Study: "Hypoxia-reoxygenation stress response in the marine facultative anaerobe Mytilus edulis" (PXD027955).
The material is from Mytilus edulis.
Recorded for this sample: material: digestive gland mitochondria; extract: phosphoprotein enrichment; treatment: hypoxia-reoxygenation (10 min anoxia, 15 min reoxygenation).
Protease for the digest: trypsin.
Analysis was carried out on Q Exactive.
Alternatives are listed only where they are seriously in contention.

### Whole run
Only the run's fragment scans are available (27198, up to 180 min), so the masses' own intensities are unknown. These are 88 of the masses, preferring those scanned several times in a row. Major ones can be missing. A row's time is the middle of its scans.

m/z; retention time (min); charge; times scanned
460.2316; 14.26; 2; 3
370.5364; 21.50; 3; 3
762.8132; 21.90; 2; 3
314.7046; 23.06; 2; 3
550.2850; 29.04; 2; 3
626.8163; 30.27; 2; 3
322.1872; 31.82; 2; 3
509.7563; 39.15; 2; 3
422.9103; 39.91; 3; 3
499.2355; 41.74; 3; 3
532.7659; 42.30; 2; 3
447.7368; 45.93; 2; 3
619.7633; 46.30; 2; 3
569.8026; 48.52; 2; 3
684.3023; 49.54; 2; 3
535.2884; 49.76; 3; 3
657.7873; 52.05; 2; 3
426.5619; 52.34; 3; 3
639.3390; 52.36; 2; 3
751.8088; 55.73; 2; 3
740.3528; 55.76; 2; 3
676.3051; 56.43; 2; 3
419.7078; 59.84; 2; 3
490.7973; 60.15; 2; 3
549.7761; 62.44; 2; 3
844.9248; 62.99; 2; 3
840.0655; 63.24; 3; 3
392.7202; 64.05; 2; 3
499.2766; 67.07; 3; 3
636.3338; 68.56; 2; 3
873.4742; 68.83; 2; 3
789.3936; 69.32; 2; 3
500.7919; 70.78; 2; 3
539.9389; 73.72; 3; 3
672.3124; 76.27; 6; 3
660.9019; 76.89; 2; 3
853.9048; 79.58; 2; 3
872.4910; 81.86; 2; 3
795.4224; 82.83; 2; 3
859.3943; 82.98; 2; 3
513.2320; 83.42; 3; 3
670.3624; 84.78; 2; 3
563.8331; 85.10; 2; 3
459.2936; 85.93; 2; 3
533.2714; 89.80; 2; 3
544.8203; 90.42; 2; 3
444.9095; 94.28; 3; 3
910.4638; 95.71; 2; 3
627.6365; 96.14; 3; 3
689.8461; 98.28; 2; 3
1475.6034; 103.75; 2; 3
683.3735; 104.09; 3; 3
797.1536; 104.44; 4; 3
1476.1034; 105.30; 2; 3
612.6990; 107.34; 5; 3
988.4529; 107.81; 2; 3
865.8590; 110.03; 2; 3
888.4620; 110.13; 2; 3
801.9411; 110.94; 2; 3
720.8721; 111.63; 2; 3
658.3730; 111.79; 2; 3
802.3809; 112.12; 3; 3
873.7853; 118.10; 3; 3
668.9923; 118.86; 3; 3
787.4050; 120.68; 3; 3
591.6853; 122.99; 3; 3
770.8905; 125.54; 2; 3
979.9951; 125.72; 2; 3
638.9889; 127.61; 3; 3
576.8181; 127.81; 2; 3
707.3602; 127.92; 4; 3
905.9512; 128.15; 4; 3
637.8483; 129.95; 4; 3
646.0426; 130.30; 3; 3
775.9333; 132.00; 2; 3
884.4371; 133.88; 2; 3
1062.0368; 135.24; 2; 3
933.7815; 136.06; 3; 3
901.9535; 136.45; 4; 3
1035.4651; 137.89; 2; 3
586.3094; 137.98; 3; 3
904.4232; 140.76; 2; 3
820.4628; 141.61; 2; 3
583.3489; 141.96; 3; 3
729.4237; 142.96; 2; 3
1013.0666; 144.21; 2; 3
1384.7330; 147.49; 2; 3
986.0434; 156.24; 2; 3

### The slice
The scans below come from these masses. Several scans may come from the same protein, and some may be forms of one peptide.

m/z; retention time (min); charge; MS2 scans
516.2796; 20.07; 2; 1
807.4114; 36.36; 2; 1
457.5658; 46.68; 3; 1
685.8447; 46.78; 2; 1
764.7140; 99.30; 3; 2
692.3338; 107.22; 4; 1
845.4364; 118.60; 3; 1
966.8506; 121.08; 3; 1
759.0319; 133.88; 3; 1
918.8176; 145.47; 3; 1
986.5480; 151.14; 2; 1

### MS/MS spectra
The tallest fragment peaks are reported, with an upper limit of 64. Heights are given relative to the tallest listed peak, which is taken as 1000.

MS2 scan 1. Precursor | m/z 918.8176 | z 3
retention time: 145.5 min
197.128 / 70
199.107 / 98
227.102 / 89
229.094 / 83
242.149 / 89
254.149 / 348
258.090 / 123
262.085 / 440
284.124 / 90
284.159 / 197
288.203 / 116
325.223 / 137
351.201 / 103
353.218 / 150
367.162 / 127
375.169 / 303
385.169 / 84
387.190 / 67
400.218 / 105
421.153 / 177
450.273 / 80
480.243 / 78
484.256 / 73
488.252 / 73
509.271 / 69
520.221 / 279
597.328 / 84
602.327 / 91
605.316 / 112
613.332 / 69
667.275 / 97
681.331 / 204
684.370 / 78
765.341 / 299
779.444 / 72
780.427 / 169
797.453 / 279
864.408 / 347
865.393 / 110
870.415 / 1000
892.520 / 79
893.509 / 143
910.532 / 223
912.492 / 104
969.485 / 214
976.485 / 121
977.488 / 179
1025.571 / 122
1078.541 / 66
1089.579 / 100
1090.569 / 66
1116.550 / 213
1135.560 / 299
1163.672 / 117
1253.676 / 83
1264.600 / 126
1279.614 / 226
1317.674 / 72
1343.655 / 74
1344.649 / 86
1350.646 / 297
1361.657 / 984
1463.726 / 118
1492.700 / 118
Peptide matches:
#1 ASLQIGNILPVGVMPEGTIVC[+57.0215]SLEEK	99%
Ions assigned: 605.32 -> y5+; 765.34 -> y6+; 864.41 -> y7+; 977.49 -> y8+; 1078.54 -> y9+; 1135.56 -> y10+; 1264.60 -> y11+; 1361.66 -> y12+; 681.33 -> y12++; 1492.70 -> y13+; 400.22 -> b4+; 684.37 -> b7+; 797.45 -> b8+; 910.53 -> b9+; 1163.67 -> b12+; 387.19 -> y3-H2O+; 480.24 -> y8-H2O++; 1343.66 -> y12-H2O+; 254.15 -> b3-H2O+; 779.44 -> b8-H2O+; 780.43 -> b8-NH3+; 892.52 -> b9-H2O+; 893.51 -> b9-NH3+; 197.13 -> internal PV; 199.11 -> internal PE-CO; 227.10 -> internal PE; 242.15 -> internal LQ; 284.12 -> internal PEG; 353.22 -> internal PVGV; 385.17 -> internal PEGT; 484.26 -> internal PVGVM; 1344.65 -> y12-H2O+ 13C

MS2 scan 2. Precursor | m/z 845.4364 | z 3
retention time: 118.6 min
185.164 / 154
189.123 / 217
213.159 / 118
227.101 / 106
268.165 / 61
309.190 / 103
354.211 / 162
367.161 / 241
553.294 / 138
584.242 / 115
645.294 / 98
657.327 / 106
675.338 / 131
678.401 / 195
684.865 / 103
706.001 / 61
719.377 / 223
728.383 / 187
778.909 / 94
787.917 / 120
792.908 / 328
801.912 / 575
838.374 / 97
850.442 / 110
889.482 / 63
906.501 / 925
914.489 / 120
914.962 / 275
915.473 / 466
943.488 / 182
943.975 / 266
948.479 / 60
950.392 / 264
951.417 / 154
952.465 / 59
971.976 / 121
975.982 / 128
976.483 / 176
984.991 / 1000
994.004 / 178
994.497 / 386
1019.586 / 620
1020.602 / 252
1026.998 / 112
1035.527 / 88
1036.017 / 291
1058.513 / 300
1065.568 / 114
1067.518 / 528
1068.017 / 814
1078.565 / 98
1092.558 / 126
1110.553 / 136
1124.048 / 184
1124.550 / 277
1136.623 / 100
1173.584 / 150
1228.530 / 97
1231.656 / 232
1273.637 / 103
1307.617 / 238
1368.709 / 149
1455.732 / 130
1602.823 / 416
Peptide matches:
#1 KGPAPLNLDIPDHSFPEGTM[+15.9949]LVIG	99%
Ions assigned: 189.12 -> y2+; 354.21 -> b4+; 678.40 -> b7+; 906.50 -> b9+; 1019.59 -> b10+; 1231.66 -> b12+; 1368.71 -> b13+; 684.87 -> b13++; 1455.73 -> b14+; 728.38 -> b14++; 1602.82 -> b15+; 801.91 -> b15++; 850.44 -> b16++; 914.96 -> b17++; 943.49 -> b18++; 994.00 -> b19++; 1067.52 -> b20++; 1124.05 -> b21++; 1173.58 -> b22++; 889.48 -> b9-NH3+; 719.38 -> b14-H2O++; 792.91 -> b15-H2O++; 984.99 -> b19-H2O++; 1058.51 -> b20-H2O++; 185.16 -> internal LV-CO; 213.16 -> internal LV; 227.10 -> internal PE; 553.29 -> internal PLNLD; 584.24 -> internal PDHSF; 994.50 -> b19++ 13C; 1068.02 -> b20++ 13C; 1124.55 -> b21++ 13C

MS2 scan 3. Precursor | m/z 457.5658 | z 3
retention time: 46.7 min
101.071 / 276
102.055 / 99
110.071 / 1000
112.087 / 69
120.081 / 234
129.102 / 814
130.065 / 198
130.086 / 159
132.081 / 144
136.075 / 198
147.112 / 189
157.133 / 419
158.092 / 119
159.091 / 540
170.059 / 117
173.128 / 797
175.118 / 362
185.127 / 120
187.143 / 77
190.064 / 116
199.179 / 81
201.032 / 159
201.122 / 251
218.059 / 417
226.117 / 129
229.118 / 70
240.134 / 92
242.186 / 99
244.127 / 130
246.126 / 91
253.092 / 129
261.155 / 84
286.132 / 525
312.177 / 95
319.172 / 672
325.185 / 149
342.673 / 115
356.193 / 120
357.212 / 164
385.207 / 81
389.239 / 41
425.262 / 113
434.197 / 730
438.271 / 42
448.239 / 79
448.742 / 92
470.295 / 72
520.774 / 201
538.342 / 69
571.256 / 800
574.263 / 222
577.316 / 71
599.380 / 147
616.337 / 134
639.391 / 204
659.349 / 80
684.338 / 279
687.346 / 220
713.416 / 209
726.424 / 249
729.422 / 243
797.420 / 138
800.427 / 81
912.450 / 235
Peptide matches:
#1 GC[+57.0215]IKDIIHDSGR	99%
Ions assigned: 175.12 -> y1+; 319.17 -> y3+; 434.20 -> y4+; 571.26 -> y5+; 286.13 -> y5++; 684.34 -> y6+; 342.67 -> y6++; 797.42 -> y7+; 912.45 -> y8+; 520.77 -> y9++; 577.32 -> y10++; 218.06 -> b2+; 574.26 -> b5+; 687.35 -> b6+; 800.43 -> b7+; 158.09 -> y1-NH3+; 190.06 -> a2+; 659.35 -> a6+; 201.12 -> internal DI-CO; 229.12 -> internal DI; 242.19 -> internal IK; 244.13 -> internal KD; 253.09 -> internal HD; 357.21 -> internal IKD; 470.30 -> internal IKDI; 110.07 -> imm(H); 112.09 -> imm(R-NH3)

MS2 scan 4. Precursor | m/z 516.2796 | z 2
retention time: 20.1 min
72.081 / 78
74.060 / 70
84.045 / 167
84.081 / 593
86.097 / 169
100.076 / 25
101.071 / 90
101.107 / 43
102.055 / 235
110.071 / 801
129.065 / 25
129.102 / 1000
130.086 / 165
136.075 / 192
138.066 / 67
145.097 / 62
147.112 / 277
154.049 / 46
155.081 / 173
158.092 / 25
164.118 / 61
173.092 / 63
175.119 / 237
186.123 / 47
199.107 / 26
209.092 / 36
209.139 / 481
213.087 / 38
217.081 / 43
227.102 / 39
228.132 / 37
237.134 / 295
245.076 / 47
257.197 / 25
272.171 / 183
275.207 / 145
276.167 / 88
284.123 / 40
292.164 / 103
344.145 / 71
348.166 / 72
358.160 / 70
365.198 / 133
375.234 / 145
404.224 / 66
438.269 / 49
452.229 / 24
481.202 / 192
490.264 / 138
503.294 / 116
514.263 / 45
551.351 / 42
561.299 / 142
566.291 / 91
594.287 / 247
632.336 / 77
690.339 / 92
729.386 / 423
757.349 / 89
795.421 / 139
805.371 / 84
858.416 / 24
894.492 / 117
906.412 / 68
Peptide matches:
#1 HVEDLYKK	99%
Ions assigned: 147.11 -> y1+; 275.21 -> y2+; 438.27 -> y3+; 551.35 -> y4+; 795.42 -> y6+; 894.49 -> y7+; 237.13 -> b2+; 481.20 -> b4+; 594.29 -> b5+; 757.35 -> b6+; 129.10 -> y1-H2O+; 130.09 -> y1-NH3+; 257.20 -> y2-H2O+; 348.17 -> b3-H2O+; 209.14 -> a2+; 566.29 -> a5+; 344.15 -> internal VED; 358.16 -> internal EDL; 72.08 -> imm(V); 84.05 -> imm(E-H2O); 84.08 -> imm(K-NH3); 86.10 -> imm(L/I); 101.11 -> imm(K); 102.06 -> imm(E); 110.07 -> imm(H); 136.08 -> imm(Y)

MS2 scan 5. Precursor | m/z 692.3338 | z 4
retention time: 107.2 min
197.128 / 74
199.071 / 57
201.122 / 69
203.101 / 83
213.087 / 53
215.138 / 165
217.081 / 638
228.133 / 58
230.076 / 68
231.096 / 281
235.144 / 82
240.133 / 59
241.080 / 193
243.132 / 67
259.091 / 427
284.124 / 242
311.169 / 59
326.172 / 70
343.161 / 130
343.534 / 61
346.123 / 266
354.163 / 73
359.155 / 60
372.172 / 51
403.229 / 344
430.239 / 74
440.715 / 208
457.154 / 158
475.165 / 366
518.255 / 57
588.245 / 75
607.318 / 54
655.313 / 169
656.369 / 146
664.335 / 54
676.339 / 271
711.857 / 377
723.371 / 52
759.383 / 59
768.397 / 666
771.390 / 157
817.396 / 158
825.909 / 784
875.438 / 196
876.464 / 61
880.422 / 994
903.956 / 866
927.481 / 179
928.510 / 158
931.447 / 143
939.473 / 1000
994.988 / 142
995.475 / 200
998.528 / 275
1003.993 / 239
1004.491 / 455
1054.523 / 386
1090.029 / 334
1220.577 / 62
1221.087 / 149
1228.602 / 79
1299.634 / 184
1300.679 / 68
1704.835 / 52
Peptide matches:
#1 SEEEIATEAGVDLASLRDPQHDLDR	99%
Ions assigned: 403.23 -> y3+; 518.26 -> y4+; 655.31 -> y5+; 880.42 -> y7+; 440.72 -> y7++; 676.34 -> y11++; 711.86 -> y12++; 768.40 -> y13++; 825.91 -> y14++; 875.44 -> y15++; 903.96 -> y16++; 939.47 -> y17++; 1003.99 -> y18++; 1054.52 -> y19++; 1090.03 -> y20++; 217.08 -> b2+; 346.12 -> b3+; 475.17 -> b4+; 588.25 -> b5+; 817.40 -> y14-NH3++; 994.99 -> y18-H2O++; 995.48 -> y18-NH3++; 199.07 -> b2-H2O+; 457.15 -> b4-H2O+; 201.12 -> internal SL; 203.10 -> internal TE-CO; 213.09 -> internal DP; 215.14 -> internal EI-CO; 228.13 -> internal AGV; 231.10 -> internal TE; 241.08 -> internal EE-H2O; 243.13 -> internal EI; 259.09 -> internal EE; 343.16 -> internal AGVD; 354.16 -> internal EEI-H2O; 359.16 -> internal TEAG; 372.17 -> internal EEI; 1004.49 -> y18++ 13C

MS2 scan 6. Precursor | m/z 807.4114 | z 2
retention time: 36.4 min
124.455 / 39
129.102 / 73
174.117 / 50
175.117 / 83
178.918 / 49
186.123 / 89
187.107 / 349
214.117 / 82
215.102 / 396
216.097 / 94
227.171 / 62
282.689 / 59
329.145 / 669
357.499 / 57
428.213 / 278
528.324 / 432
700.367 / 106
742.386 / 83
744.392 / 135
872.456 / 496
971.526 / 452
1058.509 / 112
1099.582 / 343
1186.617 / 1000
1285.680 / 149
Peptide matches:
#1 DVNVSQVQSEPQRK	99%
Ions assigned: 528.32 -> y4+; 744.39 -> y6+; 872.46 -> y7+; 971.53 -> y8+; 1099.58 -> y9+; 1186.62 -> y10+; 1285.68 -> y11+; 700.37 -> y12++; 215.10 -> b2+; 329.15 -> b3+; 428.21 -> b4+; 129.10 -> y1-H2O+; 187.11 -> a2+; 186.12 -> internal VN-CO; 214.12 -> internal VN; 216.10 -> internal SQ

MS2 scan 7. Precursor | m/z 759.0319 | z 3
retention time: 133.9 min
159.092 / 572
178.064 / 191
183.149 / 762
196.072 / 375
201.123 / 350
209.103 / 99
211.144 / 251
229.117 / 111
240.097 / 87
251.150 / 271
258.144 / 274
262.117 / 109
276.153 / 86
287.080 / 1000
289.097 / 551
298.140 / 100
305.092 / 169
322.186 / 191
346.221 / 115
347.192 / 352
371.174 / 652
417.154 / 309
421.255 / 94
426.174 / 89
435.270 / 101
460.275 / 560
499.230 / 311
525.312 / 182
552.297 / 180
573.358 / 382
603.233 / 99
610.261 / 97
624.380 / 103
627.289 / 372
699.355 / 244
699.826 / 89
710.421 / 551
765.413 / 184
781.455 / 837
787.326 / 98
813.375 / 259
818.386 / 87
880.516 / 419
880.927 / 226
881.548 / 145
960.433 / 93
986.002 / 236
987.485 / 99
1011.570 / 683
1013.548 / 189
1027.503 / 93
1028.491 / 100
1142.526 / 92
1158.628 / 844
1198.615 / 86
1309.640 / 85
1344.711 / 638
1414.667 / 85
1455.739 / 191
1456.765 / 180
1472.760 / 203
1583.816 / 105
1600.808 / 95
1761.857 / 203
Peptide matches:
#1 GSC[+57.0215]PIC[+57.0215]QQWFMVAHLLAEK	99%
Ions assigned: 276.15 -> y2+; 347.19 -> y3+; 460.28 -> y4+; 573.36 -> y5+; 710.42 -> y6+; 781.46 -> y7+; 880.52 -> y8+; 1011.57 -> y9+; 1158.63 -> y10+; 1344.71 -> y11+; 1472.76 -> y12+; 1600.81 -> y13+; 880.93 -> y14++; 986.00 -> y16++; 305.09 -> b3+; 258.14 -> y2-H2O+; 1455.74 -> y12-NH3+; 1583.82 -> y13-NH3+; 287.08 -> b3-H2O+; 183.15 -> internal PI-CO; 209.10 -> internal AH; 211.14 -> internal PI; 251.15 -> internal HL; 289.10 -> internal C[+57.0215]Q; 322.19 -> internal AHL; 371.17 -> internal C[+57.0215]PI; 417.15 -> internal C[+57.0215]QQ; 421.26 -> internal VAHL; 435.27 -> internal AHLL; 499.23 -> internal PIC[+57.0215]Q; 603.23 -> internal C[+57.0215]QQW; 627.29 -> internal PIC[+57.0215]QQ; 159.09 -> imm(W)

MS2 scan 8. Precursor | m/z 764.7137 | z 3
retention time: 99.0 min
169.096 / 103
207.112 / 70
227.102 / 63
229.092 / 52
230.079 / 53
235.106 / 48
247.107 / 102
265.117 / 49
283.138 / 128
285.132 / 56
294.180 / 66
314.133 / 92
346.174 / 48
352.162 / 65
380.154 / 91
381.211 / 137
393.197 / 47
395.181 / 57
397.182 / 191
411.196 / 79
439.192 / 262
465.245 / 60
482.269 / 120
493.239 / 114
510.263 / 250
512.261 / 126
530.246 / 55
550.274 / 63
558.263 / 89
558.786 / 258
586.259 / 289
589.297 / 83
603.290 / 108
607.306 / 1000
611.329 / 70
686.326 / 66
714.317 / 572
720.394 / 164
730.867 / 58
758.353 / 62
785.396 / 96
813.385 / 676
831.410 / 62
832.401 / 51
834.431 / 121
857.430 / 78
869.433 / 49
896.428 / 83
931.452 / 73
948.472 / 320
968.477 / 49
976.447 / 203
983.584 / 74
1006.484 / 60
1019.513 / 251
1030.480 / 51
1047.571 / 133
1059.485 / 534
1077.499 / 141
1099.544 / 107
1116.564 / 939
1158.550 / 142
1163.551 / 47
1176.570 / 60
Peptide matches:
#1 SDVHFQVYTVPANNLPESFK	99%
Ions assigned: 294.18 -> y2+; 381.21 -> y3+; 607.31 -> y5+; 720.39 -> y6+; 834.43 -> y7+; 948.47 -> y8+; 1019.51 -> y9+; 1116.56 -> y10+; 558.79 -> y10++; 439.19 -> b4+; 586.26 -> b5+; 714.32 -> b6+; 813.39 -> b7+; 976.45 -> b8+; 1077.50 -> b9+; 1176.57 -> b10+; 589.30 -> y5-H2O+; 931.45 -> y8-NH3+; 1099.54 -> y10-NH3+; 550.27 -> y10-NH3++; 1059.49 -> b9-H2O+; 530.25 -> b9-H2O++; 1158.55 -> b10-H2O+; 411.20 -> a4+; 558.26 -> a5+; 686.33 -> a6+; 785.40 -> a7+; 169.10 -> internal PA; 207.11 -> internal SF-CO; 227.10 -> internal PE; 229.09 -> internal NN; 235.11 -> internal SF; 247.11 -> internal YT-H2O; 265.12 -> internal YT; 283.14 -> internal PAN; 285.13 -> internal HF; 314.13 -> internal PES; 352.16 -> internal DVH; 397.18 -> internal PANN; 510.26 -> internal PANNL; 512.26 -> internal VHFQ

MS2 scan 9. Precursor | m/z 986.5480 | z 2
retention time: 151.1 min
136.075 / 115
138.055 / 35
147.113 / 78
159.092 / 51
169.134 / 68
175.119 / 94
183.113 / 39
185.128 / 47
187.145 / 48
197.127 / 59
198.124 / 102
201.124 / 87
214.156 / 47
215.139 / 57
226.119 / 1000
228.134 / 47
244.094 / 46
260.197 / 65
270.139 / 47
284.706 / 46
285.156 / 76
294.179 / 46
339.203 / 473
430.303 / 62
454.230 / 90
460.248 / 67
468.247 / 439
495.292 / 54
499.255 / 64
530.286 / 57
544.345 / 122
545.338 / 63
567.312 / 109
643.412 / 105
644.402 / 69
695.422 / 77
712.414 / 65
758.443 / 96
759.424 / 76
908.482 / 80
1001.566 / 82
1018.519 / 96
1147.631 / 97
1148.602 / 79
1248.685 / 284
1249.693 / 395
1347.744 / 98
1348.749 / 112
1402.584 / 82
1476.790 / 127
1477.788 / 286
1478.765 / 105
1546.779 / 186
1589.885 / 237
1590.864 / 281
Peptide matches: none found

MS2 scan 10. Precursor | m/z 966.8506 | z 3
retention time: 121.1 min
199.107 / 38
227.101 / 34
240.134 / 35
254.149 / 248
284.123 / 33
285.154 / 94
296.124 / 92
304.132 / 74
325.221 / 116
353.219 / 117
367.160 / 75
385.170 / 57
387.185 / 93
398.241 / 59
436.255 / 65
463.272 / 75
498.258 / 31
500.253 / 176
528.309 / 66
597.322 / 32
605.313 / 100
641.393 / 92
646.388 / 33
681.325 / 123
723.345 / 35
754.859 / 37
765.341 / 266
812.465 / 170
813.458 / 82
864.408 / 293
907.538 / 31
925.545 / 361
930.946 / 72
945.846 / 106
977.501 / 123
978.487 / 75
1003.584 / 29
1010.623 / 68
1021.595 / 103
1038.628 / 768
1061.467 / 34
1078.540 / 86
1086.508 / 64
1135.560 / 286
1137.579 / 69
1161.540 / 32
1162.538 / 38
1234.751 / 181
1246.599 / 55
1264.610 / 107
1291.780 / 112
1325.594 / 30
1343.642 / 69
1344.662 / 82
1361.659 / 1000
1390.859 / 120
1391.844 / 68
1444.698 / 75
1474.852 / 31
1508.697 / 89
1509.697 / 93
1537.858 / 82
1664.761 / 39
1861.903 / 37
Relative to scan 1, this peptide measures about 144.10 Da heavier. Shared peaks include that scan's y6+, y7+, y8+, y9+, y10+, y11+, y12+ and y12++.
Peptide matches:
#1 KASLQIGNILPVGVM[+15.9949]PEGTIVC[+57.0215]SLEEK	99%
Ions assigned: 605.31 -> y5+; 765.34 -> y6+; 864.41 -> y7+; 977.50 -> y8+; 1078.54 -> y9+; 1135.56 -> y10+; 1264.61 -> y11+; 1361.66 -> y12+; 681.33 -> y12++; 1508.70 -> y13+; 754.86 -> y13++; 1664.76 -> y15+; 930.95 -> y17++; 528.31 -> b5+; 641.39 -> b6+; 812.47 -> b8+; 925.55 -> b9+; 463.27 -> b9++; 1038.63 -> b10+; 1234.75 -> b12+; 1291.78 -> b13+; 646.39 -> b13++; 1390.86 -> b14+; 1537.86 -> b15+; 387.19 -> y3-H2O+; 1246.60 -> y11-H2O+; 1343.64 -> y12-H2O+; 1344.66 -> y12-NH3+; 1444.70 -> y13-CH4SO+; 978.49 -> y18-H2O++; 907.54 -> b9-H2O+; 1021.60 -> b10-NH3+; 199.11 -> internal PE-CO; 227.10 -> internal PE; 254.15 -> internal PVG; 284.12 -> internal PEG; 285.15 -> internal IGN; 304.13 -> internal GVM[+15.9949]; 353.22 -> internal PVGV; 385.17 -> internal PEGT; 398.24 -> internal IGNI; 498.26 -> internal PEGTI; 500.25 -> internal PVGVM[+15.9949]; 597.32 -> internal PEGTIV; 1509.70 -> y13+ 13C

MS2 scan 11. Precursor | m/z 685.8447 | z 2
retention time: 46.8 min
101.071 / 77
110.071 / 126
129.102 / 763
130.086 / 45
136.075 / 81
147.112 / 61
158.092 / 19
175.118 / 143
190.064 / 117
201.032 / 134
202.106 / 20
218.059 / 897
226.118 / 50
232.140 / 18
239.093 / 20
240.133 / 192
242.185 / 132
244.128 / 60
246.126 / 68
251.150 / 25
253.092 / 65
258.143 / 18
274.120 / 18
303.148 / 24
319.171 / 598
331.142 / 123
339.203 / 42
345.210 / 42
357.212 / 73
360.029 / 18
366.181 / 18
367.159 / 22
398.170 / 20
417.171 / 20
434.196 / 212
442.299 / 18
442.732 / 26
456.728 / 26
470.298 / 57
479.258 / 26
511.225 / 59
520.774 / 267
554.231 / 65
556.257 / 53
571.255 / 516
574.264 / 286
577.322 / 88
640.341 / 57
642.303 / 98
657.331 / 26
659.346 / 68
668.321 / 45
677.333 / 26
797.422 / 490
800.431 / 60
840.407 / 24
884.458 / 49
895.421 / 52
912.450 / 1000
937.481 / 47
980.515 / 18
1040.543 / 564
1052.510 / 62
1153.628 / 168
Same neutral mass as scan 3, at another charge and at about the same time. Shared peaks include that scan's y1+, y3+, y4+, y5+, y7+, y8+, y9++ and y10++.
Peptide matches:
#1 GC[+57.0215]IKDIIHDSGR	99%
Ions assigned: 175.12 -> y1+; 232.14 -> y2+; 319.17 -> y3+; 434.20 -> y4+; 571.26 -> y5+; 797.42 -> y7+; 912.45 -> y8+; 456.73 -> y8++; 1040.54 -> y9+; 520.77 -> y9++; 1153.63 -> y10+; 577.32 -> y10++; 657.33 -> y11++; 218.06 -> b2+; 331.14 -> b3+; 574.26 -> b5+; 800.43 -> b7+; 937.48 -> b8+; 1052.51 -> b9+; 158.09 -> y1-NH3+; 417.17 -> y4-NH3+; 554.23 -> y5-NH3+; 895.42 -> y8-NH3+; 556.26 -> b5-H2O+; 190.06 -> a2+; 303.15 -> a3+; 677.33 -> prec-NH3++; 242.19 -> internal IK; 244.13 -> internal KD; 246.13 -> internal C[+57.0215]I-CO; 251.15 -> internal IH; 253.09 -> internal HD; 274.12 -> internal C[+57.0215]I; 357.21 -> internal IKD; 470.30 -> internal IKDI; 479.26 -> internal DIIH; 110.07 -> imm(H)

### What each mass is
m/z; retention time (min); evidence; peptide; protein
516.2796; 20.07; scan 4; HVEDLYKK; CLIC2 (A0A8S3VMX2)
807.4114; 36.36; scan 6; DVNVSQVQSEPQRK; Cytochrome b-c1 complex subunit Rieske, mitochondrial (A0A8S3V1V5)
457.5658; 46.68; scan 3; GC[+57.0215]IKDIIHDSGR; Large ribosomal subunit protein uL2 (A0A8S3TTY1)
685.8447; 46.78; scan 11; GC[+57.0215]IKDIIHDSGR; Large ribosomal subunit protein uL2 (A0A8S3TTY1)
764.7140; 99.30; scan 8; SDVHFQVYTVPANNLPESFK; CLIC2 (A0A8S3VMX2)
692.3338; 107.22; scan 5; SEEEIATEAGVDLASLRDPQHDLDR; Cytochrome b-c1 complex subunit Rieske, mitochondrial (A0A8S3V1V5)
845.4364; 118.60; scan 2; KGPAPLNLDIPDHSFPEGTM[+15.9949]LVIG; Cytochrome b-c1 complex subunit Rieske, mitochondrial (A0A8S3V1V5)
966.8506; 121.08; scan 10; KASLQIGNILPVGVM[+15.9949]PEGTIVC[+57.0215]SLEEK; Large ribosomal subunit protein uL2 (A0A8S3TTY1)
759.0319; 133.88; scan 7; GSC[+57.0215]PIC[+57.0215]QQWFMVAHLLAEK; CLIC2 (A0A8S3VMX2)
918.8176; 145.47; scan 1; ASLQIGNILPVGVMPEGTIVC[+57.0215]SLEEK; Large ribosomal subunit protein uL2 (A0A8S3TTY1)
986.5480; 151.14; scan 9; unlabelled; -

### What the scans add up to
- Scans 1, 3, 10 and 11: 3 peptides of Large ribosomal subunit protein uL2 (MEDL_49467, A0A8S3TTY1). These scans cover residues 68-79 and 118-144 of its 285 residues.
- Scans 2, 5 and 6: 3 peptides of Cytochrome b-c1 complex subunit Rieske, mitochondrial (MEDL_60167, A0A8S3V1V5). These scans cover residues 93-106, 175-199 and 246-269 of its 269 residues.
- Scans 4, 7 and 8: 3 peptides of CLIC2 (MEDL_67841, A0A8S3VMX2). These scans cover residues 33-71 and 133-140 of its 278 residues.